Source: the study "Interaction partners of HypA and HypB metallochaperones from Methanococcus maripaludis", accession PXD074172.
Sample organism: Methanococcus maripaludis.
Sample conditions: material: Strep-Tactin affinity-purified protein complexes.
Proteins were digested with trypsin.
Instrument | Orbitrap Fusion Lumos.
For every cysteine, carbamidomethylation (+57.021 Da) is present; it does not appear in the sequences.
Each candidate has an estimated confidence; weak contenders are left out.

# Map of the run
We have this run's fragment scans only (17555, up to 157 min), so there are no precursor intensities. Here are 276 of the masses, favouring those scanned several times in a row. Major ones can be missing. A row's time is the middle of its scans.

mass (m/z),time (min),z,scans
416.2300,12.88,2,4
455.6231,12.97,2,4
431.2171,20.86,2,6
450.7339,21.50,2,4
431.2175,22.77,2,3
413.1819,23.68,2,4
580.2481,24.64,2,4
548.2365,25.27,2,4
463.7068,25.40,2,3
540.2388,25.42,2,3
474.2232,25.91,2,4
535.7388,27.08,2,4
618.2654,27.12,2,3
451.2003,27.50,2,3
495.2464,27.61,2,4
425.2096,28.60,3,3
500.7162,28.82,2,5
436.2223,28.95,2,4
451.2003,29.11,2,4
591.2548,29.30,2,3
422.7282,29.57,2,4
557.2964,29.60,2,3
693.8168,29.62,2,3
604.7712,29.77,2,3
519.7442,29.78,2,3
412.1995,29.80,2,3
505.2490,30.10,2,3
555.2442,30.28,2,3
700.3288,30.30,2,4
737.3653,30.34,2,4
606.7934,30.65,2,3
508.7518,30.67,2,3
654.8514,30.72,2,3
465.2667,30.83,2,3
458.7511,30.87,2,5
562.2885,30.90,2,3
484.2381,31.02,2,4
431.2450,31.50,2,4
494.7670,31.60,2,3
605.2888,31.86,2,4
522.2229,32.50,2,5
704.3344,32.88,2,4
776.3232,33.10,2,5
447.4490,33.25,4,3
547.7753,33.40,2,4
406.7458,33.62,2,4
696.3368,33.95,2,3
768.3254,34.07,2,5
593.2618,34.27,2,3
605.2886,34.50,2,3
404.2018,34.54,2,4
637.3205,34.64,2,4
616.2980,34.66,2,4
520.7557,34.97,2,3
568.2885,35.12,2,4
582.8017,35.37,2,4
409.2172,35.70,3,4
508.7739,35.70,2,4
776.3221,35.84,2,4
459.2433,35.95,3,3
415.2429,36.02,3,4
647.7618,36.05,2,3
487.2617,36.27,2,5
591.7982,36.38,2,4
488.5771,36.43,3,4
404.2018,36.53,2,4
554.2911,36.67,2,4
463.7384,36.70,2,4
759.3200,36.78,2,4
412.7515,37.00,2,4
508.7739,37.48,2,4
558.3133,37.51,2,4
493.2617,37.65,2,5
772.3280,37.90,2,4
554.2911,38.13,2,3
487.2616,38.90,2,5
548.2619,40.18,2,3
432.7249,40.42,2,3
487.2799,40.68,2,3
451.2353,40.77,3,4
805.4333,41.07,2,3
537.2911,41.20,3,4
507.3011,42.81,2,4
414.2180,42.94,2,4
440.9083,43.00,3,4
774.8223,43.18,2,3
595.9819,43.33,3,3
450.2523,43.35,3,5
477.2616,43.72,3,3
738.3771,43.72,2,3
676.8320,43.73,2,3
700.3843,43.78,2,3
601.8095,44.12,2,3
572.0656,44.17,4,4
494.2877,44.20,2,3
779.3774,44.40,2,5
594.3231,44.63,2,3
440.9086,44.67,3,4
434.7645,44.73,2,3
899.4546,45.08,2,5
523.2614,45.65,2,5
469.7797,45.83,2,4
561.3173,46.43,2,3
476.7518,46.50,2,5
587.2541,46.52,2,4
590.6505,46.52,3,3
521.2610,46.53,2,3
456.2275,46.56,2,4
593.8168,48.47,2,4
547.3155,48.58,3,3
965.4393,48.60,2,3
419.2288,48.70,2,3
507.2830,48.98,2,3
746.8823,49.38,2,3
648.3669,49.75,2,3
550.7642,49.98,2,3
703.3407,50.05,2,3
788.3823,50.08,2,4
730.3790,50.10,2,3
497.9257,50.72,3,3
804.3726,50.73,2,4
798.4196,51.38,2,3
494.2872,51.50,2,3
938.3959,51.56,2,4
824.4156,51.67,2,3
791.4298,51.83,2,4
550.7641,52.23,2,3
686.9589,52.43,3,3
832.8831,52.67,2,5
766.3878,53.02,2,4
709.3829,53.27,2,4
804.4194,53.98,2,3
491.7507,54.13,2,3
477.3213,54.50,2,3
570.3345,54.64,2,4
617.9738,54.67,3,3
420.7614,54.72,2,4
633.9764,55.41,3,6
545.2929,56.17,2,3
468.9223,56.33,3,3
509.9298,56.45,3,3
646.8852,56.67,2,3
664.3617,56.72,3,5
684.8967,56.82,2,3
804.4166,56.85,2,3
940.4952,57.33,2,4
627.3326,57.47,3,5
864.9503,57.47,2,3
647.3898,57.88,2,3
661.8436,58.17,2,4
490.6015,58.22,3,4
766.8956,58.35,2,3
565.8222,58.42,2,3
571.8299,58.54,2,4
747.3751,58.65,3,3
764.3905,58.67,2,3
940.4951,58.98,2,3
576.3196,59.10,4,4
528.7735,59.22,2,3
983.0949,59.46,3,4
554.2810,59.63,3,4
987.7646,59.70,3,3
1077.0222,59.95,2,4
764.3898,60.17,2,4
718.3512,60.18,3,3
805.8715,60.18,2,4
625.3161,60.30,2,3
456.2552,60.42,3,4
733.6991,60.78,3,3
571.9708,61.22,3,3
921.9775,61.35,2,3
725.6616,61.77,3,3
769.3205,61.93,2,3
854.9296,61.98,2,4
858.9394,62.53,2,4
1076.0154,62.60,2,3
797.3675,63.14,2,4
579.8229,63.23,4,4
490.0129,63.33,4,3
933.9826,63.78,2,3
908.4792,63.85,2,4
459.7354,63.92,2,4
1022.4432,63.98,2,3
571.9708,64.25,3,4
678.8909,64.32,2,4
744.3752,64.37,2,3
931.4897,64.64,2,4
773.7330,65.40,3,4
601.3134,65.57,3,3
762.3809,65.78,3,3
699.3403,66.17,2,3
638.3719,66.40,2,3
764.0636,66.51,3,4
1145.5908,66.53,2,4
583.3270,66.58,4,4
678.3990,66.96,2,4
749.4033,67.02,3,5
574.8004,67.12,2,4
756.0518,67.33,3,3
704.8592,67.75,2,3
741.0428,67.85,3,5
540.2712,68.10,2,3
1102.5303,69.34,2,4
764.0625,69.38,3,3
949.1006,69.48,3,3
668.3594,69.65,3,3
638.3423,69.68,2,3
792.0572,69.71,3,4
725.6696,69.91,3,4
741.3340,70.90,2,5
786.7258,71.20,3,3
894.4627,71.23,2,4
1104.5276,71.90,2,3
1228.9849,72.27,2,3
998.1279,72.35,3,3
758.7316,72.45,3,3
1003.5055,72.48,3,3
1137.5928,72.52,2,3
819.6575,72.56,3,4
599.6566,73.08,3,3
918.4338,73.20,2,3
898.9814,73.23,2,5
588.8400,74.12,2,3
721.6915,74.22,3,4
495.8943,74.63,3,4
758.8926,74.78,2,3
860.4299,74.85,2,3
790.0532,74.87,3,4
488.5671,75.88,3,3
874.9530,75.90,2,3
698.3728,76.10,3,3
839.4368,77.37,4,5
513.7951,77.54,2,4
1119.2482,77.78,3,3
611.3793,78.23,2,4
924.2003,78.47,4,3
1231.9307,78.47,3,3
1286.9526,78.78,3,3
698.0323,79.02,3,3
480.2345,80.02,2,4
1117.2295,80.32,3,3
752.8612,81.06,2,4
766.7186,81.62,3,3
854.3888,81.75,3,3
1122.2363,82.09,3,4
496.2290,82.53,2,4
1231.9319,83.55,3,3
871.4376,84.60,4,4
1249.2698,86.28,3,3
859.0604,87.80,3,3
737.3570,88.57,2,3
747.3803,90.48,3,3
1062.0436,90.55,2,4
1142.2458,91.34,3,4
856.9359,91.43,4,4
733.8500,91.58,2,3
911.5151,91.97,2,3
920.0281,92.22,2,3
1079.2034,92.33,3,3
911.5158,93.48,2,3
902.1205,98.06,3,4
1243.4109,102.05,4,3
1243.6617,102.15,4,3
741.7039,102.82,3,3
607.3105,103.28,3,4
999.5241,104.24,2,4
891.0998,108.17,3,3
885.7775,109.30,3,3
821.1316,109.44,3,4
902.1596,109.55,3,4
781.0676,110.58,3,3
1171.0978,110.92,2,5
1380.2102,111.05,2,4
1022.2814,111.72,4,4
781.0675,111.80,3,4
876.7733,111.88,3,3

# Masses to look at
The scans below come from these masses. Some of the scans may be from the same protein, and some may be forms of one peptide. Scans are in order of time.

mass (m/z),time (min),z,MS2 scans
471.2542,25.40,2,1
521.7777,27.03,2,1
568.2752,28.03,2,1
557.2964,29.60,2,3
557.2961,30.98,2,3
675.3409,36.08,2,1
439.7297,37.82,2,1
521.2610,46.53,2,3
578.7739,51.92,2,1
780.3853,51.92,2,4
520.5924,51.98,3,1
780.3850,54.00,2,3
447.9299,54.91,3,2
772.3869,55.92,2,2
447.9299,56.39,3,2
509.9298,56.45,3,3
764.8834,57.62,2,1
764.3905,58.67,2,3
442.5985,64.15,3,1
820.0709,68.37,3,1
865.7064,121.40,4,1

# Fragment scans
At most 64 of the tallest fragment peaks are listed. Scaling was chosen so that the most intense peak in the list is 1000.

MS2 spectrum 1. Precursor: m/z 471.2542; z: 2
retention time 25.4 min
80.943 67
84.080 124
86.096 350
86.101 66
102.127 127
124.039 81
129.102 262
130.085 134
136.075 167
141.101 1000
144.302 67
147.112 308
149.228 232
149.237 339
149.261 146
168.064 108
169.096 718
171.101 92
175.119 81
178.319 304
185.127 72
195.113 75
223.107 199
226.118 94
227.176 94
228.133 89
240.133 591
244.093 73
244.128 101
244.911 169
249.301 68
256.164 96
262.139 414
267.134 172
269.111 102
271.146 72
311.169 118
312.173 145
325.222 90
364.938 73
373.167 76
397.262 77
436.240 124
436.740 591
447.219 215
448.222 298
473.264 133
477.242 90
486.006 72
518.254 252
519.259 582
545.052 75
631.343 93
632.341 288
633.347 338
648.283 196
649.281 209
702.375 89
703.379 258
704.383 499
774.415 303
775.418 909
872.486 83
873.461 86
Likeliest peptide: APAAIAGQDK
ID confidence: confident, 99%
Protein: S-layer protein (slp, Q6M088)
Peak labels: y_1 147.112, y_2 262.139, y_4 447.219, y_5 518.254, y_6 631.343, y_7 702.375, b_2 169.096, b_3 240.133, b_4 311.169, y_1-H2O 129.102, y_1-NH3 130.085, y_2-H2O 244.128, y_3-NH3 373.167, a_2 141.101, internal-AAI 256.164, imm K-NH3 84.080, imm L/I 86.096

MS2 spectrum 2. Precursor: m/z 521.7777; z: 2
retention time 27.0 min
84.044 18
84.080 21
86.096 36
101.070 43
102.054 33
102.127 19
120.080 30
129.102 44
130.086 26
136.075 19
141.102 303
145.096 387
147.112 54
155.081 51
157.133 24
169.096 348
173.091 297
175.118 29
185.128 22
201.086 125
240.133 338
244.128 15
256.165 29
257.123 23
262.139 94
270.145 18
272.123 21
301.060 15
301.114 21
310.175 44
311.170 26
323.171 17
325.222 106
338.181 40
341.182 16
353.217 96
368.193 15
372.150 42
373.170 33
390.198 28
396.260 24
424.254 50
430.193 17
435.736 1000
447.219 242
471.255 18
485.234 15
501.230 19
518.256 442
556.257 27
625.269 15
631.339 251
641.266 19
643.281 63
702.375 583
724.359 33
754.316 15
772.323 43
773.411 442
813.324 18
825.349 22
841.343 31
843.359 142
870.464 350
Compared with scan 1, this peptide measures about 101.05 Da heavier. The peaks in common include that scan's y_1, y_2, y_4, y_5, y_6 and y_7. Shifted by that mass: that scan's b_2 to 270.145 (b_3 here), b_3 to 341.182 (b_4 here).
Likeliest peptide: TAPAAIAGQDK
ID confidence: confident, 99%
Protein: S-layer protein (slp, Q6M088)
Peak labels: y_1 147.112, y_2 262.139, y_3 390.198, y_4 447.219, y_5 518.256, y_6 631.339, y_7 702.375, y_8 773.411, y_9 870.464, y_9 2+ 435.736, y_10 2+ 471.255, b_2 173.091, b_3 270.145, b_4 341.182, y_1-H2O 129.102, y_1-NH3 130.086, y_2-H2O 244.128, y_3-NH3 373.170, y_4-NH3 430.193, y_5-NH3 501.230, b_2-H2O 155.081, b_4-H2O 323.171, a_2 145.096, internal-AP-CO 141.102, internal-AI-CO 157.133, internal-AP 169.096, internal-AI 185.128, internal-APA 240.133, internal-AAI 256.165, internal-AGQ 257.123, internal-GQD 301.114, internal-APAA 311.170, internal-PAAI 353.217, internal-AGQD 372.150, internal-PAAIA 424.254, imm Q-NH3 84.044, imm K-NH3 84.080, imm L/I 86.096, imm Q 101.070

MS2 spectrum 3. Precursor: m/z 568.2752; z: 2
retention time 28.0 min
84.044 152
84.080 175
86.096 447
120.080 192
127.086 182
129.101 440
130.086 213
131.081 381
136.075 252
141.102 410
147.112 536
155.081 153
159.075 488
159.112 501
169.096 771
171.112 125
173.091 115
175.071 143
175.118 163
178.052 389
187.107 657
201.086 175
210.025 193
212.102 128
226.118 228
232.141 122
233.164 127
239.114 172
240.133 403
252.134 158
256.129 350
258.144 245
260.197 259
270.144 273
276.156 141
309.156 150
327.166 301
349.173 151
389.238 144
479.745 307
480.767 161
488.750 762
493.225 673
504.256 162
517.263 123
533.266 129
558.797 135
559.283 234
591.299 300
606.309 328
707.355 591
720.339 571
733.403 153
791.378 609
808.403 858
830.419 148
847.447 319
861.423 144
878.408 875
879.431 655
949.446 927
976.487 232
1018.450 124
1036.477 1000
Likeliest peptide: VSASAESDEIK
ID confidence: confident, 99%
Protein: S-layer protein (slp, Q6M088)
Peak labels: y_1 147.112, y_2 260.197, y_3 389.238, y_5 591.299, y_6 720.339, y_7 791.378, y_8 878.408, y_9 949.446, y_10 1036.477, b_2 187.107, b_3 258.144, y_1-H2O 129.101, y_1-NH3 130.086, b_2-H2O 169.096, b_3-H2O 240.133, b_4-H2O 327.166, a_2 159.112, internal-SA-CO 131.081, internal-SA 159.075, internal-AE-CO 173.091, internal-AE 201.086, imm E-H2O 84.044, imm K-NH3 84.080, imm L/I 86.096

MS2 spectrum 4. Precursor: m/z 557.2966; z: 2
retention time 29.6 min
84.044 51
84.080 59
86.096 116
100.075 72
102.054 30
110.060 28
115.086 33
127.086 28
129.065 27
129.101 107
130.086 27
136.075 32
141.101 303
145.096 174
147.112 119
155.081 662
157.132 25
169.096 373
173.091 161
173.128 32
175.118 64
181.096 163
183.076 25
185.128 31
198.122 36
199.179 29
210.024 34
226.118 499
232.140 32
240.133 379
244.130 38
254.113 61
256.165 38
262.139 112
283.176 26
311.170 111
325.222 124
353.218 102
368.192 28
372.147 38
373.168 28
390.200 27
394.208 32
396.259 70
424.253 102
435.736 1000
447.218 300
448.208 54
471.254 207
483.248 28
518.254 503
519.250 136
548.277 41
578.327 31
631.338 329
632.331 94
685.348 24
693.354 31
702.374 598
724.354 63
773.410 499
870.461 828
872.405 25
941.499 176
Against scan 2, this peptide measures about 71.04 Da heavier. Shared peaks include scan 2's y_4, y_5, y_6, y_7, y_8, y_9, y_9 2+ and y_10 2+. Shifted by that mass: scan 2's b_2 to 244.130 (b_3 here).
Likeliest peptide: ATAPAAIAGQDK
ID confidence: confident, 99%
Protein: S-layer protein (slp, Q6M088)
Peak labels: y_1 147.112, y_2 262.139, y_3 390.200, y_4 447.218, y_5 518.254, y_6 631.338, y_7 702.374, y_8 773.410, y_9 870.461, y_9 2+ 435.736, y_10 941.499, y_10 2+ 471.254, b_2 173.091, b_3 244.130, y_1-H2O 129.101, y_1-NH3 130.086, y_3-NH3 373.168, y_7-NH3 685.348, b_2-H2O 155.081, b_3-H2O 226.118, b_5-H2O 394.208, b_7-H2O 578.327, a_2 145.096, internal-AG 129.065, internal-AP-CO 141.101, internal-AI-CO 157.132, internal-AP 169.096, internal-AI 185.128, internal-APA 240.133, internal-AAI 256.165, internal-APAA 311.170, internal-PAAI 353.218, internal-AGQD 372.147, internal-PAAIA 424.253, imm Q-NH3 84.044, imm K-NH3 84.080, imm L/I 86.096

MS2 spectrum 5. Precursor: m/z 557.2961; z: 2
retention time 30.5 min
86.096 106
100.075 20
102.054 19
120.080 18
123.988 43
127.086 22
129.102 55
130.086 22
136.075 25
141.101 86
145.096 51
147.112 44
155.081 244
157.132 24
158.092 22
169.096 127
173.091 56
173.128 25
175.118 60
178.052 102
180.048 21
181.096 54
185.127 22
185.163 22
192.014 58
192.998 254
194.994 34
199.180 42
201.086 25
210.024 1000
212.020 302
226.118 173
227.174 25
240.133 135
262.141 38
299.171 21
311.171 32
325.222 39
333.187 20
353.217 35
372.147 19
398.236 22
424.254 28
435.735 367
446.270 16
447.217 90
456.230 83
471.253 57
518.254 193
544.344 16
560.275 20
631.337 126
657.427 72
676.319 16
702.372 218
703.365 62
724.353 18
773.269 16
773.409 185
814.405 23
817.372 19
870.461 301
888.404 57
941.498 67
The same precursor as scan 4. Recurring here: scan 4's y_5, y_6, y_7, y_8, y_9, y_9 2+, y_10 and y_10 2+.
Likeliest peptide: ATAPAAIAGQDK
ID confidence: confident, 99%
Protein: S-layer protein (slp, Q6M088)
Peak labels: y_1 147.112, y_2 262.141, y_4 447.217, y_5 518.254, y_6 631.337, y_7 702.372, y_8 773.409, y_9 870.461, y_9 2+ 435.735, y_10 941.498, y_10 2+ 471.253, b_2 173.091, y_1-H2O 129.102, y_1-NH3 130.086, b_2-H2O 155.081, b_3-H2O 226.118, a_2 145.096, internal-AP-CO 141.101, internal-AI-CO 157.132, internal-AP 169.096, internal-AI 185.127, internal-APA 240.133, internal-APAA 311.171, internal-PAAI 353.217, internal-AGQD 372.147, internal-PAAIA 424.254, imm L/I 86.096

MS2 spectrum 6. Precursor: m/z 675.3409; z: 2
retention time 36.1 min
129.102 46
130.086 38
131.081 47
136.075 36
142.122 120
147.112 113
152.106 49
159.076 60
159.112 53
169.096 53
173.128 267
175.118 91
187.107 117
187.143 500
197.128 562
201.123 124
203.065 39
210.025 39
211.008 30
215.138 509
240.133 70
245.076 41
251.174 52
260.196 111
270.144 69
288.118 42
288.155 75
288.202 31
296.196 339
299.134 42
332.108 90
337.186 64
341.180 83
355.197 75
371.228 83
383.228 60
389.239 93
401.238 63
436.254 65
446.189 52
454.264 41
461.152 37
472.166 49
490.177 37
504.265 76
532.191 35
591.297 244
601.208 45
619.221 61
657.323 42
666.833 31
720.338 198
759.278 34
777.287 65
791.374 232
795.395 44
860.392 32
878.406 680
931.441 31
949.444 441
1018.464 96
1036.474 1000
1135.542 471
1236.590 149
Relative to scan 3, the neutral mass is about 214.13 Da heavier. Shared peaks include scan 3's y_2, y_3, y_5, y_6, y_7, y_8, y_9 and y_10. Shifted by that mass: that scan's b_2 to 401.238 (b_4 here).
Likeliest peptide: ITVSASAESDEIK
ID confidence: confident, 99%
Protein: S-layer protein (slp, Q6M088)
Peak labels: y_1 147.112, y_2 260.196, y_3 389.239, y_4 504.265, y_5 591.297, y_6 720.338, y_7 791.374, y_8 878.406, y_9 949.444, y_10 1036.474, y_11 1135.542, y_12 1236.590, b_2 215.138, b_4 401.238, y_1-H2O 129.102, y_1-NH3 130.086, y_3-H2O 371.228, y_8-H2O 860.392, y_9-H2O 931.441, y_10-H2O 1018.464, b_2-H2O 197.128, b_3-H2O 296.196, b_4-H2O 383.228, b_5-H2O 454.264, a_2 187.143, p-NH3 2+ 666.833, internal-SA-CO 131.081, internal-SA 159.076, internal-VS-CO 159.112, internal-VS-H2O 169.096, internal-TV-CO 173.128, internal-VS 187.107, internal-TV 201.123, internal-SD 203.065, internal-DE 245.076, internal-TVS-H2O 270.144, internal-SAE 288.118, internal-TVS 288.155, internal-ESD 332.108, internal-ESDE 461.152

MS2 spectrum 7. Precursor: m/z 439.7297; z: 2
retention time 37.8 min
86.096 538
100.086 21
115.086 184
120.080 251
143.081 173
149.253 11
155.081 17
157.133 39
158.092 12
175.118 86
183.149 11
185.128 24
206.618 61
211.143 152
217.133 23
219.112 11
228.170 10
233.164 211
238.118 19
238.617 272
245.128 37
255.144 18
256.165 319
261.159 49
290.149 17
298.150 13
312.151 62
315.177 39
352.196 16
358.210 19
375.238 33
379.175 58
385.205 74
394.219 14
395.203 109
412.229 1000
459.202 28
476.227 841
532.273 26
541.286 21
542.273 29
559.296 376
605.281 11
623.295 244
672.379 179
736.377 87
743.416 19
Likeliest peptide: AALFPGM[Oxidation]R
ID confidence: fairly confident, 95%
Protein: S-layer protein (slp, Q6M088)
Peak labels: y_1 175.118, y_3 379.175, y_4 476.227, y_4 2+ 238.617, y_5 623.295, y_5 2+ 312.151, y_6 736.377, b_2 143.081, b_3 256.165, y_1-NH3 158.092, y_3-CH4SO 315.177, y_4-CH4SO 412.229, y_4-NH3 459.202, y_4-CH4SO 2+ 206.618, y_5-CH4SO 559.296, y_6-CH4SO 672.379, y_7-CH4SO 743.416, a_2 115.086, a_3 228.170, internal-PG 155.081, internal-AL-CO 157.133, internal-AL 185.128, internal-FP-CO 217.133, internal-LF-CO 233.164, internal-FP 245.128, internal-LF 261.159, internal-LFP 358.210, imm L/I 86.096, imm F 120.080

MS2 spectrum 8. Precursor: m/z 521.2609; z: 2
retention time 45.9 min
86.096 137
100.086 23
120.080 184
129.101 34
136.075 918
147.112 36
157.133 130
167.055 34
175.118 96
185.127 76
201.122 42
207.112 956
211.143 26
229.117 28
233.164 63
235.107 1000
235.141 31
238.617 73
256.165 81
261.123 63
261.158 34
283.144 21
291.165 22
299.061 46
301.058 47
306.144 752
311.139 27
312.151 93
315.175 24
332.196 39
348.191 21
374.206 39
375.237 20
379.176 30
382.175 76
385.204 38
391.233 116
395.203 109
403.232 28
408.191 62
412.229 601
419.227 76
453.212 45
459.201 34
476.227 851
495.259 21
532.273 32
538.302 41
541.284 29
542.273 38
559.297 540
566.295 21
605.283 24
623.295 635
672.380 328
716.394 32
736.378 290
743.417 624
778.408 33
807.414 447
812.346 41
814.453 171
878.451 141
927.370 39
Against scan 7, the neutral mass is about 163.06 Da heavier. The peaks in common include scan 7's y_1, y_3, y_4, y_4 2+, y_5, y_5 2+ and y_6. Shifted by that mass: scan 7's b_2 to 306.144 (b_3 here), b_3 to 419.227 (b_4 here).
Likeliest peptide: YAALFPGM[Oxidation]R
ID confidence: fairly confident, 95%
Protein: S-layer protein (slp, Q6M088)
Peak labels: y_1 175.118, y_3 379.176, y_4 476.227, y_4 2+ 238.617, y_5 623.295, y_5 2+ 312.151, y_6 736.378, y_7 807.414, y_8 878.451, b_2 235.107, b_3 306.144, b_4 419.227, b_5 566.295, y_3-CH4SO 315.175, y_4-CH4SO 412.229, y_4-NH3 459.201, y_5-CH4SO 559.297, y_6-CH4SO 672.380, y_7-CH4SO 743.417, y_8-CH4SO 814.453, a_2 207.112, a_4 391.233, a_5 538.302, internal-AL-CO 157.133, internal-AL 185.127, internal-LF-CO 233.164, internal-AAL 256.165, internal-LF 261.158, internal-ALF 332.196, internal-AALF 403.232, imm L/I 86.096, imm F 120.080, imm Y 136.075

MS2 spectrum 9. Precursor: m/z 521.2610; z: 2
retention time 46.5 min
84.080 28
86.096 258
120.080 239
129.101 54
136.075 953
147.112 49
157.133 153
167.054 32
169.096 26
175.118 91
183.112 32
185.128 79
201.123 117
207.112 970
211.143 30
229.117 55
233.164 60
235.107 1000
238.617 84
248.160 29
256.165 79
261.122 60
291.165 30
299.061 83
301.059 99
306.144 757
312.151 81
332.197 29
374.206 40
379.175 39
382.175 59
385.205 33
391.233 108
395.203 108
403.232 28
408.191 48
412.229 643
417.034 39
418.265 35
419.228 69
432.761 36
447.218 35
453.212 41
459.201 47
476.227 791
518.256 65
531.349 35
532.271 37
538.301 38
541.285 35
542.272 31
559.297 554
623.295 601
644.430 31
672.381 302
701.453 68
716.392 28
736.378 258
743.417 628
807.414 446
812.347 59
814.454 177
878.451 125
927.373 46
The same precursor as scan 8. The peaks in common include that scan's y_3, y_4, y_4 2+, y_5, y_5 2+, y_6, y_7 and y_8.
Likeliest peptide: YAALFPGM[Oxidation]R
ID confidence: fairly confident, 95%
Protein: S-layer protein (slp, Q6M088)
Peak labels: y_1 175.118, y_3 379.175, y_4 476.227, y_4 2+ 238.617, y_5 623.295, y_5 2+ 312.151, y_6 736.378, y_7 807.414, y_8 878.451, b_2 235.107, b_3 306.144, b_4 419.228, y_4-CH4SO 412.229, y_4-NH3 459.201, y_5-CH4SO 559.297, y_6-CH4SO 672.381, y_7-CH4SO 743.417, y_8-CH4SO 814.454, a_2 207.112, a_4 391.233, internal-AL-CO 157.133, internal-AL 185.128, internal-AAL 256.165, internal-ALF 332.197, internal-AALF 403.232, imm L/I 86.096, imm F 120.080, imm Y 136.075

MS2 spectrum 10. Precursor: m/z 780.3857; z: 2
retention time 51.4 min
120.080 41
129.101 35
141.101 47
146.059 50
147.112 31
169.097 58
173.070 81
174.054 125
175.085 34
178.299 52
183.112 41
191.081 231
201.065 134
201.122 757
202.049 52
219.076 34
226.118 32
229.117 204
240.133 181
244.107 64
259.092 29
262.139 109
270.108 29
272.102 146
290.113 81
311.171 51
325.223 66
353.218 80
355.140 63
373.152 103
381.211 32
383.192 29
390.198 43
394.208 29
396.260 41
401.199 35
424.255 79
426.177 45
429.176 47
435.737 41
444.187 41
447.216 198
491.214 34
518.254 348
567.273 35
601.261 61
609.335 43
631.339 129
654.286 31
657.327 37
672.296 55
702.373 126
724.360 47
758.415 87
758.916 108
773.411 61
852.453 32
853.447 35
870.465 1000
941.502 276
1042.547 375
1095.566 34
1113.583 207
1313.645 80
Against scan 4, this peptide measures about 446.18 Da heavier. The peaks in common include that scan's y_4, y_5, y_6, y_7, y_8, y_9, y_9 2+ and y_10.
Likeliest peptide: DLW[Dioxidation]ATAPAAIAGQDK
ID confidence: fairly confident, 90%
Protein: S-layer protein (slp, Q6M088)
Peak labels: y_1 147.112, y_2 262.139, y_3 390.198, y_4 447.216, y_5 518.254, y_6 631.339, y_7 702.373, y_8 773.411, y_9 870.465, y_9 2+ 435.737, y_10 941.502, y_11 1042.547, y_12 1113.583, b_2 229.117, y_1-H2O 129.101, y_9-H2O 852.453, y_9-NH3 853.447, y_13-H2O 1313.645, y_13-H2O 2+ 657.327, b_3-H2O 429.176, b_5-H2O 601.261, b_6-H2O 672.296, a_2 201.122, internal-AP-CO 141.101, internal-AP 169.097, internal-APA 240.133, internal-W[Dioxidation]A 290.113, internal-APAA 311.171, internal-PAAI 353.218, internal-PAAIA 424.255

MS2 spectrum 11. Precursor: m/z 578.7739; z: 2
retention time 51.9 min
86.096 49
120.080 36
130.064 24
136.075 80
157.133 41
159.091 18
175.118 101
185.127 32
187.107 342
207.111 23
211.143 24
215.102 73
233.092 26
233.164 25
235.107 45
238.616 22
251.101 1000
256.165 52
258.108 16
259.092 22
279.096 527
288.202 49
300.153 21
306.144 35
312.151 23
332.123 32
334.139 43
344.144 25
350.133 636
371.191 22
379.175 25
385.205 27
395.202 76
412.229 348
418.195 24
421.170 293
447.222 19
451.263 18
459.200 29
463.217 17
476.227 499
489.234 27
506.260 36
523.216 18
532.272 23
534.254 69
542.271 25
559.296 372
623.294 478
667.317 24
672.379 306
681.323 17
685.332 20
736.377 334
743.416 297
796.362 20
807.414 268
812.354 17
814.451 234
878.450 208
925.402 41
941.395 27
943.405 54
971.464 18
Against scan 9, this peptide measures about 115.03 Da heavier. Shared peaks include scan 9's y_1, y_3, y_4, y_5, y_5 2+, y_6, y_7 and y_8. Moved by the same mass: scan 9's b_2 to 350.133 (b_3 here), b_3 to 421.170 (b_4 here), b_4 to 534.254 (b_5 here).
Likeliest peptide: DYAALFPGM[Oxidation]R
ID confidence: fairly confident, 95%
Protein: S-layer protein (slp, Q6M088)
Peak labels: y_1 175.118, y_3 379.175, y_4 476.227, y_5 623.294, y_5 2+ 312.151, y_6 736.377, y_7 807.414, y_8 878.450, b_2 279.096, b_3 350.133, b_4 421.170, b_5 534.254, b_6 681.323, y_4-CH4SO 412.229, y_4-NH3 459.200, y_5-CH4SO 559.296, y_6-CH4SO 672.379, y_7-CH4SO 743.416, y_8-CH4SO 814.451, b_3-H2O 332.123, a_2 251.101, a_5 506.260, internal-AL-CO 157.133, internal-AL 185.127, internal-YA-CO 207.111, internal-YA 235.107, internal-AAL 256.165, internal-YAA 306.144, imm L/I 86.096, imm F 120.080, imm Y 136.075

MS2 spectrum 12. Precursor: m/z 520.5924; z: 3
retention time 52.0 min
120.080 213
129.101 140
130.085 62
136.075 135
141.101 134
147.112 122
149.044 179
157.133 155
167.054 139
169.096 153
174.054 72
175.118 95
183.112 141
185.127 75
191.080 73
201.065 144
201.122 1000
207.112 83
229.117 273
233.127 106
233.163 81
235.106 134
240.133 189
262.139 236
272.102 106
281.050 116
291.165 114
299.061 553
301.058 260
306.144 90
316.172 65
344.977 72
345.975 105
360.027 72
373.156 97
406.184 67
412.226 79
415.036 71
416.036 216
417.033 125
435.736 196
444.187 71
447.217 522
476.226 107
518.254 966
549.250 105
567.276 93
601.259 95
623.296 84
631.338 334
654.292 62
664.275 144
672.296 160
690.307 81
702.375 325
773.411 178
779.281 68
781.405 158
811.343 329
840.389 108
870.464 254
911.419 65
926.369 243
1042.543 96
Same neutral mass as scan 10, at another charge. The peaks in common include that scan's y_4, y_5, y_6, y_7, y_8, y_9, y_9 2+ and y_11.
Likeliest peptide: DLW[Dioxidation]ATAPAAIAGQDK
ID confidence: fairly confident, 85%
Protein: S-layer protein (slp, Q6M088)
Peak labels: y_1 147.112, y_2 262.139, y_4 447.217, y_5 518.254, y_6 631.338, y_6 2+ 316.172, y_7 702.375, y_8 773.411, y_9 870.464, y_9 2+ 435.736, y_11 1042.543, b_2 229.117, b_6 690.307, y_1-H2O 129.101, y_1-NH3 130.085, b_5-H2O 601.259, b_6-H2O 672.296, b_8-H2O 840.389, b_9-H2O 911.419, a_2 201.122, internal-AP-CO 141.101, internal-AI-CO 157.133, internal-AP 169.096, internal-AI 185.127, internal-APA 240.133

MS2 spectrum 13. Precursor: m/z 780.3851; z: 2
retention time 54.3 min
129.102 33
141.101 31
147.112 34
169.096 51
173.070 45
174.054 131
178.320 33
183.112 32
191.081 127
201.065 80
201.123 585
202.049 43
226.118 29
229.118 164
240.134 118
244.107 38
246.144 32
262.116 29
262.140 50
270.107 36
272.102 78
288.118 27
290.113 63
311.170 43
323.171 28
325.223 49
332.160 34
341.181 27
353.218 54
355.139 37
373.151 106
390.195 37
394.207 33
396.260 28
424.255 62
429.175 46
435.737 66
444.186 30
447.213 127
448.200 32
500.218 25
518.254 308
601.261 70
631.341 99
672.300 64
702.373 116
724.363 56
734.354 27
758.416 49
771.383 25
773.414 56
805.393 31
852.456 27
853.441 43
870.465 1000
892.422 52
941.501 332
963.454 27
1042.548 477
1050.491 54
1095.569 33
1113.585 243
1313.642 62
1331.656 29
Same neutral mass as scan 12, at another charge, but 2 min later. Shared peaks include that scan's y_4, y_5, y_6, y_7, y_8, y_9, y_9 2+ and y_11.
Likeliest peptide: DLW[Dioxidation]ATAPAAIAGQDK
ID confidence: fairly confident, 90%
Protein: S-layer protein (slp, Q6M088)
Peak labels: y_1 147.112, y_2 262.140, y_3 390.195, y_4 447.213, y_5 518.254, y_6 631.341, y_7 702.373, y_8 773.414, y_9 870.465, y_9 2+ 435.737, y_10 941.501, y_11 1042.548, y_12 1113.585, y_13 1331.656, b_2 229.118, y_1-H2O 129.102, y_9-H2O 852.456, y_9-NH3 853.441, y_12-H2O 1095.569, y_13-H2O 1313.642, b_3-H2O 429.175, b_4-H2O 500.218, b_5-H2O 601.261, b_6-H2O 672.300, a_2 201.123, p-H2O 2+ 771.383, internal-AP-CO 141.101, internal-AP 169.096, internal-APA 240.134, internal-W[Dioxidation]A-CO 262.116, internal-W[Dioxidation]A 290.113, internal-APAA 311.170, internal-LW[Dioxidation] 332.160, internal-ATAP 341.181, internal-PAAI 353.218, internal-PAAIA 424.255

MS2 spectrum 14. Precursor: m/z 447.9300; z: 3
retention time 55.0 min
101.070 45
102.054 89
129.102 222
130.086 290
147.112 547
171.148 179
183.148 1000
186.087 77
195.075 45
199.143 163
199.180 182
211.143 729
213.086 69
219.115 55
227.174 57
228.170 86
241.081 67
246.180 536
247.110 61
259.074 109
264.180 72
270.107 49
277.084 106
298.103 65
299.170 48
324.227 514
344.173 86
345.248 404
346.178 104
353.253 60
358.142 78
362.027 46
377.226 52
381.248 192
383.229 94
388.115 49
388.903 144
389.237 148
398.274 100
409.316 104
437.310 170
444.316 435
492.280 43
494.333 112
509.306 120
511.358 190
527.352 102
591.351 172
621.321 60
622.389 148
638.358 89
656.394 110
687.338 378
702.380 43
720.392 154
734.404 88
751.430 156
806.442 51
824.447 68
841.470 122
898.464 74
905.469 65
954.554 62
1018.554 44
Likeliest peptide: IPLLGQEM[Oxidation]VVVK
ID confidence: confident, 98%
Protein: S-layer protein (slp, Q6M088)
Peak labels: y_1 147.112, y_2 246.180, y_3 345.248, y_4 444.316, y_5 591.351, y_6 720.392, y_8 905.469, y_9 1018.554, b_2 211.143, b_3 324.227, b_4 437.310, b_5 494.333, b_6 622.389, b_7 751.430, b_8 898.464, y_1-H2O 129.102, y_1-NH3 130.086, y_2-H2O 228.170, y_5-CH4SO 527.352, y_6-CH4SO 656.394, y_6-H2O 702.380, y_8-CH4SO 841.470, y_9-CH4SO 954.554, b_7-NH3 734.404, a_2 183.148, a_4 409.316, internal-VV-CO 171.148, internal-GQ 186.087, internal-VV 199.143, internal-LL-CO 199.180, internal-M[Oxidation]V-CO 219.115, internal-LL 227.174, internal-M[Oxidation]V 247.110, internal-EM[Oxidation]-H2O 259.074, internal-EM[Oxidation] 277.084, internal-LGQ 299.170, internal-M[Oxidation]VV 346.178, internal-PLLG 381.248, internal-PLLGQ 509.306, imm Q 101.070, imm E 102.054

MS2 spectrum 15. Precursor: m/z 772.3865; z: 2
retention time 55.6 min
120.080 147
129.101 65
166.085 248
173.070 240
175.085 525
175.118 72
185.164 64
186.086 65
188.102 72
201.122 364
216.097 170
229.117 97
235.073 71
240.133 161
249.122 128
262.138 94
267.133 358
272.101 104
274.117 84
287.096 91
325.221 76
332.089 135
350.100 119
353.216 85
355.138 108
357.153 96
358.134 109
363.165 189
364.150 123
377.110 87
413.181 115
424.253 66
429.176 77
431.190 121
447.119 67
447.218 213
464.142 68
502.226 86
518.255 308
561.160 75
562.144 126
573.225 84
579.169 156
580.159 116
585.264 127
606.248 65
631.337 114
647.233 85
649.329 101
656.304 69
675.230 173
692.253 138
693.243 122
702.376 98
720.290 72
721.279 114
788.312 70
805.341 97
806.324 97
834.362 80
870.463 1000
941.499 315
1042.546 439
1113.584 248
Compared with scan 12, the neutral mass is about 16.00 Da lighter. The peaks in common include that scan's b_2, y_2, y_4, y_5, y_6, y_7, y_9 and y_11.
Likeliest peptide: DLW[Oxidation]ATAPAAIAGQDK
ID confidence: fairly confident, 90%
Protein: S-layer protein (slp, Q6M088)
Peak labels: y_2 262.138, y_4 447.218, y_5 518.255, y_6 631.337, y_7 702.376, y_9 870.463, y_10 941.499, y_11 1042.546, y_12 1113.584, b_2 229.117, b_3 431.190, b_4 502.226, y_1-H2O 129.101, y_13-H2O 2+ 649.329, b_3-H2O 413.181, b_5-H2O 585.264, b_6-H2O 656.304, a_2 201.122, internal-GQ 186.086, internal-APA 240.133, internal-W[Oxidation]A 274.117, internal-PAAI 353.216, internal-PAAIA 424.253

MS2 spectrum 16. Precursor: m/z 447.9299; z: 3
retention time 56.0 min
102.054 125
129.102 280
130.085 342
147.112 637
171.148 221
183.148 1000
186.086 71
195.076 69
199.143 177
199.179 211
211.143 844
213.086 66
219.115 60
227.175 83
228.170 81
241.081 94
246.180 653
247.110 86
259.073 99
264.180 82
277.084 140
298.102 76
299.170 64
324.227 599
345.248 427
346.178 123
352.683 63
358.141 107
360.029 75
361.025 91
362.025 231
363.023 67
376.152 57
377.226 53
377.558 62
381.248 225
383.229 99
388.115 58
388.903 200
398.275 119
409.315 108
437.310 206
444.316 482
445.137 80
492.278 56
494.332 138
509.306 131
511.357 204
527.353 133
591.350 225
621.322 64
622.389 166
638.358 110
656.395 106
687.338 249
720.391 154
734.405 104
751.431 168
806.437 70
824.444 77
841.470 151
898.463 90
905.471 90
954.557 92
Same precursor as scan 14. The peaks in common include that scan's b_8, y_1, y_2, y_3, y_4, y_5, y_6 and y_8.
Likeliest peptide: IPLLGQEM[Oxidation]VVVK
ID confidence: fairly confident, 95%
Protein: S-layer protein (slp, Q6M088)
Peak labels: y_1 147.112, y_2 246.180, y_3 345.248, y_4 444.316, y_5 591.350, y_6 720.391, y_8 905.471, b_2 211.143, b_3 324.227, b_4 437.310, b_5 494.332, b_6 622.389, b_7 751.431, b_8 898.463, y_1-H2O 129.102, y_1-NH3 130.085, y_2-H2O 228.170, y_5-CH4SO 527.353, y_6-CH4SO 656.395, y_8-CH4SO 841.470, y_9-CH4SO 954.557, b_7-NH3 734.405, a_2 183.148, a_4 409.315, internal-VV-CO 171.148, internal-GQ 186.086, internal-VV 199.143, internal-LL-CO 199.179, internal-M[Oxidation]V-CO 219.115, internal-LL 227.175, internal-M[Oxidation]V 247.110, internal-EM[Oxidation]-H2O 259.073, internal-EM[Oxidation] 277.084, internal-LGQ 299.170, internal-M[Oxidation]VV 346.178, internal-EM[Oxidation]V-H2O 358.141, internal-EM[Oxidation]V 376.152, internal-PLLG 381.248, internal-PLLGQ 509.306, imm E 102.054

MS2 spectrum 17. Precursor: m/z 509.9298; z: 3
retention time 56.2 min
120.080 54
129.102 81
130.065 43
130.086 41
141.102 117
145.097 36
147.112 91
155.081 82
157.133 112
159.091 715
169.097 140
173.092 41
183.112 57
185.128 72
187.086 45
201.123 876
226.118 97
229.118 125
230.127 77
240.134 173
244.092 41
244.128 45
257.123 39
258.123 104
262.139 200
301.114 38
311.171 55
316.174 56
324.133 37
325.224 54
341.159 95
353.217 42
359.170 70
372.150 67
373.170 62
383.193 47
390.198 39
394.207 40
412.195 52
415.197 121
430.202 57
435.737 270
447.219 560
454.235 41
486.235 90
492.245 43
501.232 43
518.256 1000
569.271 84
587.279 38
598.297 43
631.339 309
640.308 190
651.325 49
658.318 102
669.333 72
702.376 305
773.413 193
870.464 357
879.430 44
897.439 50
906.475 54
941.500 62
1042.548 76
Against scan 15, this peptide measures about 15.99 Da lighter. Recurring here: scan 15's y_2, y_4, y_5, y_6, y_7, y_9, y_10 and y_11. Moved by the same mass: that scan's b_3 to 415.197, b_4 to 486.235.
Likeliest peptide: DLWATAPAAIAGQDK
ID confidence: confident, 99%
Protein: S-layer protein (slp, Q6M088)
Peak labels: y_1 147.112, y_2 262.139, y_3 390.198, y_4 447.219, y_5 518.256, y_6 631.339, y_6 2+ 316.174, y_7 702.376, y_8 773.413, y_9 870.464, y_9 2+ 435.737, y_10 941.500, y_11 1042.548, b_2 229.118, b_3 415.197, b_4 486.235, b_5 587.279, b_6 658.318, b_9 897.439, y_1-H2O 129.102, y_1-NH3 130.086, y_2-H2O 244.128, y_3-NH3 373.170, y_5-NH3 501.232, b_5-H2O 569.271, b_6-H2O 640.308, b_9-H2O 879.430, a_2 201.123, internal-AP-CO 141.102, internal-AT-CO 145.097, internal-AT-H2O 155.081, internal-AI-CO 157.133, internal-AP 169.097, internal-AT 173.092, internal-AI 185.128, internal-WA-CO 230.127, internal-APA 240.134, internal-QD 244.092, internal-AGQ 257.123, internal-WA 258.123, internal-GQD 301.114, internal-APAA 311.171, internal-WAT-H2O 341.159, internal-PAAI 353.217, internal-WAT 359.170, internal-AGQD 372.150, imm W 159.091

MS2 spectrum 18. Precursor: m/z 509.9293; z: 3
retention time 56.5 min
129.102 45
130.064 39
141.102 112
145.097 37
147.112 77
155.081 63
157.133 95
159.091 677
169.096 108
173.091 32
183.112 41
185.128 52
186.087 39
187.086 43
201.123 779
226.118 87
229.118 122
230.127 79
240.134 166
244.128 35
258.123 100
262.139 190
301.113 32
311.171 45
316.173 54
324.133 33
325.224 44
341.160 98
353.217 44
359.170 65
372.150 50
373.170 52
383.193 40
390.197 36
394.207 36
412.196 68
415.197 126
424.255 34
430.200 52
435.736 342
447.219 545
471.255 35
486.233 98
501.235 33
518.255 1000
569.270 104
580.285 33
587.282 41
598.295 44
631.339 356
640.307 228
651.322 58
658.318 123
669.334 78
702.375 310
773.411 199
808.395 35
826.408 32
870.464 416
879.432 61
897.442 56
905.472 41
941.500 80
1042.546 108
Same precursor as scan 17 and at about the same time. Shared peaks include scan 17's y_6, y_6 2+, y_7, y_8, y_9, y_9 2+, y_10 and y_11.
Likeliest peptide: DLWATAPAAIAGQDK
ID confidence: confident, 99%
Protein: S-layer protein (slp, Q6M088)
Peak labels: y_1 147.112, y_2 262.139, y_3 390.197, y_4 447.219, y_5 518.255, y_6 631.339, y_6 2+ 316.173, y_7 702.375, y_8 773.411, y_9 870.464, y_9 2+ 435.736, y_10 941.500, y_10 2+ 471.255, y_11 1042.546, b_2 229.118, b_3 415.197, b_4 486.233, b_5 587.282, b_6 658.318, b_8 826.408, b_9 897.442, y_1-H2O 129.102, y_2-H2O 244.128, y_3-NH3 373.170, b_5-H2O 569.270, b_6-H2O 640.307, b_8-H2O 808.395, b_9-H2O 879.432, a_2 201.123, internal-AP-CO 141.102, internal-AT-CO 145.097, internal-AT-H2O 155.081, internal-AI-CO 157.133, internal-AP 169.096, internal-AT 173.091, internal-AI 185.128, internal-GQ 186.087, internal-WA-CO 230.127, internal-APA 240.134, internal-WA 258.123, internal-GQD 301.113, internal-APAA 311.171, internal-WAT-H2O 341.160, internal-PAAI 353.217, internal-WAT 359.170, internal-AGQD 372.150, internal-PAAIA 424.255, imm W 159.091

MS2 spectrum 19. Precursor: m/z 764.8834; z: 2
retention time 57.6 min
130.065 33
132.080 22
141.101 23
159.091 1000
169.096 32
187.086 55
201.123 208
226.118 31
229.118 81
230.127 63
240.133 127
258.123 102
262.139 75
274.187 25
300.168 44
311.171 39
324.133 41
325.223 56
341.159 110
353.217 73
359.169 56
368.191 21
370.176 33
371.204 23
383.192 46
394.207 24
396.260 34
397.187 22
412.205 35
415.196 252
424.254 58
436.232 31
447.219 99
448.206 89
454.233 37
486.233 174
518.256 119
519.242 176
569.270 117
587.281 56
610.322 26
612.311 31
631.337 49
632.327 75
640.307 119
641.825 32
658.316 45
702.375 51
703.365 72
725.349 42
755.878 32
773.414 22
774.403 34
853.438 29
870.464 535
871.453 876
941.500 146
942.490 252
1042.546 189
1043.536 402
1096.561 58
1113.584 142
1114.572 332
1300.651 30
Compared with scan 17, this peptide measures about 0.98 Da heavier. The peaks in common include scan 17's b_2, b_3, b_4, b_5, b_6 and y_2. Shifted by that mass: that scan's y_4 to 448.206, y_5 to 519.242, y_6 to 632.327, y_7 to 703.365, y_8 to 774.403.
Likeliest peptide: DLWATAPAAIAGQ[Deamidated]DK
ID confidence: fairly confident, 90%
Protein: S-layer protein (slp, Q6M088)
Peak labels: y_2 262.139, y_4 448.206, y_5 519.242, y_6 632.327, y_7 703.365, y_8 774.403, y_9 871.453, y_9 2+ 436.232, y_10 942.490, y_11 1043.536, y_12 1114.572, y_13 1300.651, b_2 229.118, b_3 415.196, b_4 486.233, b_5 587.281, b_6 658.316, y_9-H2O 853.438, y_12-H2O 1096.561, y_13-H2O 2+ 641.825, b_3-H2O 397.187, b_5-H2O 569.270, b_6-H2O 640.307, a_2 201.123, p-H2O 2+ 755.878, internal-AP-CO 141.101, internal-AP 169.096, internal-WA-CO 230.127, internal-APA 240.133, internal-WA 258.123, internal-LW 300.168, internal-APAA 311.171, internal-WAT-H2O 341.159, internal-PAAI 353.217, internal-WAT 359.169, internal-PAAIA 424.254, imm W 159.091

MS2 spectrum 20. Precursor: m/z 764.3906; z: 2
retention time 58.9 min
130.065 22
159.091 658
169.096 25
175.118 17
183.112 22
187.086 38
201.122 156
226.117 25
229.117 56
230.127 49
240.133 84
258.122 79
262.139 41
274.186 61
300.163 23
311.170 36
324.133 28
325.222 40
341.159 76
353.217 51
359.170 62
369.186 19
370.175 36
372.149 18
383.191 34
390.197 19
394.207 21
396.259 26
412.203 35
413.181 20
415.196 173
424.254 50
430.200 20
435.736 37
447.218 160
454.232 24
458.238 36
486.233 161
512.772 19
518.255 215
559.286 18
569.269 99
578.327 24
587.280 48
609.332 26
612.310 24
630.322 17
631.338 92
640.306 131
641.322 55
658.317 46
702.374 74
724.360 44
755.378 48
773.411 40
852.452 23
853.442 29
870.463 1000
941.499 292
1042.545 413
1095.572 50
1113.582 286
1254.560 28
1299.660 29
The same neutral mass as scan 18, in a different charge state, but 2 min later. The peaks in common include that scan's y_5, y_6, y_7, y_8, y_9, y_9 2+, y_10 and y_11.
Likeliest peptide: DLWATAPAAIAGQDK
ID confidence: confident, 99%
Protein: S-layer protein (slp, Q6M088)
Peak labels: y_2 262.139, y_3 390.197, y_4 447.218, y_5 518.255, y_6 631.338, y_7 702.374, y_8 773.411, y_9 870.463, y_9 2+ 435.736, y_10 941.499, y_11 1042.545, y_12 1113.582, y_13 1299.660, b_2 229.117, b_3 415.196, b_4 486.233, b_5 587.280, b_6 658.317, y_9-H2O 852.452, y_9-NH3 853.442, y_11-H2O 2+ 512.772, y_12-H2O 1095.572, b_5-H2O 569.269, b_6-H2O 640.306, a_2 201.122, a_4 458.238, a_5 559.286, a_6 630.322, internal-AP 169.096, internal-WA-CO 230.127, internal-APA 240.133, internal-WA 258.122, internal-APAA 311.170, internal-WAT-H2O 341.159, internal-PAAI 353.217, internal-WAT 359.170, internal-AGQD 372.149, internal-PAAIA 424.254, imm W 159.091

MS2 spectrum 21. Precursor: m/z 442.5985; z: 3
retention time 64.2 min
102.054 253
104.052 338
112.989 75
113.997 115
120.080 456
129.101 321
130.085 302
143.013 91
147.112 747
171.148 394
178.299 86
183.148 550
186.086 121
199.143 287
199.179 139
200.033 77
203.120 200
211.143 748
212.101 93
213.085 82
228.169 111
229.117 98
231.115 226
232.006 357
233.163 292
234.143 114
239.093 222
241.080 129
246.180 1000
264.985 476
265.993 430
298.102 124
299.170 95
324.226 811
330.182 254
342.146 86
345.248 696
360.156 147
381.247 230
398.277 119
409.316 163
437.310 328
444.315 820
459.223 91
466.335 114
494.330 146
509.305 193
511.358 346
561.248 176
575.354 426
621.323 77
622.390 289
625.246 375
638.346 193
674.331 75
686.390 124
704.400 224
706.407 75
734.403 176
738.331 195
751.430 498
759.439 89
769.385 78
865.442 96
Compared with scan 16, the neutral mass is about 15.99 Da lighter. Recurring here: scan 16's b_4, b_5, b_6, b_7, y_1, y_2, y_3 and y_4. Shifted by that mass: that scan's y_5 to 575.354, y_6 to 704.400.
Likeliest peptide: IPLLGQEMVVVK
ID confidence: confident, 98%
Protein: S-layer protein (slp, Q6M088)
Peak labels: y_1 147.112, y_2 246.180, y_3 345.248, y_4 444.315, y_5 575.354, y_6 704.400, b_2 211.143, b_3 324.226, b_4 437.310, b_5 494.330, b_6 622.390, b_7 751.430, y_1-H2O 129.101, y_1-NH3 130.085, y_2-H2O 228.169, y_6-H2O 686.390, b_7-NH3 734.403, b_8-NH3 865.442, a_2 183.148, a_4 409.316, a_5 466.335, internal-VV-CO 171.148, internal-GQ 186.086, internal-VV 199.143, internal-MV-CO 203.120, internal-MV 231.115, internal-LGQ 299.170, internal-MVV 330.182, internal-EMV-H2O 342.146, internal-EMV 360.156, internal-PLLG 381.247, internal-EMVV 459.223, internal-PLLGQ 509.305, internal-PLLGQE 638.346, imm E 102.054, imm M 104.052

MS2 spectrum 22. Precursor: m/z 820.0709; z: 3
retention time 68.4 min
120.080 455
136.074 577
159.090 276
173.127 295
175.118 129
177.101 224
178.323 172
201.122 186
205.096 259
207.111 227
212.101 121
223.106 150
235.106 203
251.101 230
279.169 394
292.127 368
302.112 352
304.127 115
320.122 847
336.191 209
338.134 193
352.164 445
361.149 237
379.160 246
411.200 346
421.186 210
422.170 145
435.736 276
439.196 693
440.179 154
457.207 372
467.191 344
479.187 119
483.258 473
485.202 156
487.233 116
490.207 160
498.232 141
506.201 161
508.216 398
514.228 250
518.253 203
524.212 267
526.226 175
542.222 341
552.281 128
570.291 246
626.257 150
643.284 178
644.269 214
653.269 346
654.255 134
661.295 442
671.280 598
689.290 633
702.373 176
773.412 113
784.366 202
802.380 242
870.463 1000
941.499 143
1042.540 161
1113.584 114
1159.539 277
Compared with scan 17, this peptide measures about 930.42 Da heavier. The peaks in common include scan 17's y_5, y_7, y_8, y_9, y_9 2+, y_10 and y_11. Shifted by that mass: scan 17's b_2 to 1159.539 (b_11 here).
Likeliest peptide: ASAESDEIKDLWATAPAAIAGQDK
ID confidence: fairly confident, 90%
Protein: S-layer protein (slp, Q6M088)
Peak labels: y_5 518.253, y_7 702.373, y_8 773.412, y_9 870.463, y_9 2+ 435.736, y_10 941.499, y_11 1042.540, y_12 1113.584, b_11 1159.539, b_3-H2O 212.101, imm W 159.090

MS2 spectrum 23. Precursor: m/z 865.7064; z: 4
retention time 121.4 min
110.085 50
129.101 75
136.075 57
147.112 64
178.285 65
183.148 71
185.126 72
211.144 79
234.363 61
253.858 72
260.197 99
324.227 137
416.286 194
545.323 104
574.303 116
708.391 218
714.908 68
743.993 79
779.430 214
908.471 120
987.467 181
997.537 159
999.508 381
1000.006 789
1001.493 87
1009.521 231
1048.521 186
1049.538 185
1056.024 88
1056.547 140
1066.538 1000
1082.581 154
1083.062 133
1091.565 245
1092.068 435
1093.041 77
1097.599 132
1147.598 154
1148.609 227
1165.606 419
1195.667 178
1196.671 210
Relative to scan 14, the neutral mass is about 2118.03 Da heavier. The peaks in common include that scan's b_2, b_3 and y_1.
Likeliest peptide: IPLLGQEM[Oxidation]VVVKLDTDDDLAIVGTEAYEGVIK
ID confidence: confident, 99%
Protein: S-layer protein (slp, Q6M088)
Peak labels: y_1 147.112, y_2 260.197, y_4 416.286, y_5 545.323, y_6 708.391, y_7 779.430, y_8 908.471, y_9 1009.521, y_10 1066.538, y_11 1165.606, b_2 211.144, b_3 324.227, b_9 997.537, b_11 1195.667, b_18 2+ 999.508, b_20 2+ 1091.565, y_1-H2O 129.101, y_10-H2O 1048.521, y_11-H2O 1147.598, y_11-H2O 2+ 574.303, b_20-NH3 2+ 1083.062, a_2 183.148, imm Y 136.075, b_18 2+ iso1 1000.006, b_20 2+ iso1 1092.068, b_11 iso1 1196.671

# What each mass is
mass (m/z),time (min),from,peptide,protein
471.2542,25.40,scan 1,APAAIAGQDK,slp
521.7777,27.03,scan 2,TAPAAIAGQDK,slp
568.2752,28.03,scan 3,VSASAESDEIK,slp
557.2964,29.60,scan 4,ATAPAAIAGQDK,slp
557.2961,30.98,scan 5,ATAPAAIAGQDK,slp
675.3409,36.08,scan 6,ITVSASAESDEIK,slp
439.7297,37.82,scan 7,AALFPGM[Oxidation]R,slp
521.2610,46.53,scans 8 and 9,YAALFPGM[Oxidation]R,slp
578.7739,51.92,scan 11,DYAALFPGM[Oxidation]R,slp
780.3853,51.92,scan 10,DLW[Dioxidation]ATAPAAIAGQDK,slp
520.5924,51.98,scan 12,DLW[Dioxidation]ATAPAAIAGQDK,slp
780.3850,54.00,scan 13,DLW[Dioxidation]ATAPAAIAGQDK,slp
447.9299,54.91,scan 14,IPLLGQEM[Oxidation]VVVK,slp
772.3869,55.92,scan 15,DLW[Oxidation]ATAPAAIAGQDK,slp
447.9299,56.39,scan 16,IPLLGQEM[Oxidation]VVVK,slp
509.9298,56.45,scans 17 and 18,DLWATAPAAIAGQDK,slp
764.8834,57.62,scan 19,DLWATAPAAIAGQ[Deamidated]DK,slp
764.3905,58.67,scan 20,DLWATAPAAIAGQDK,slp
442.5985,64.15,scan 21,IPLLGQEMVVVK,slp
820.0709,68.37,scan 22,ASAESDEIKDLWATAPAAIAGQDK,slp
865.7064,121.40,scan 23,IPLLGQEM[Oxidation]VVVKLDTDDDLAIVGTEAYEGVIK,slp

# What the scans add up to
- Scans 1, 2, 3, 4, 5, 6, 7, 8, 9, 10, 11, 12, 13, 14, 15, 16, 17, 18, 19, 20, 21, 22 and 23: 12 peptides of S-layer protein (slp, Q6M088). These scans cover residues 90-117 and 241-282 of its 575 residues.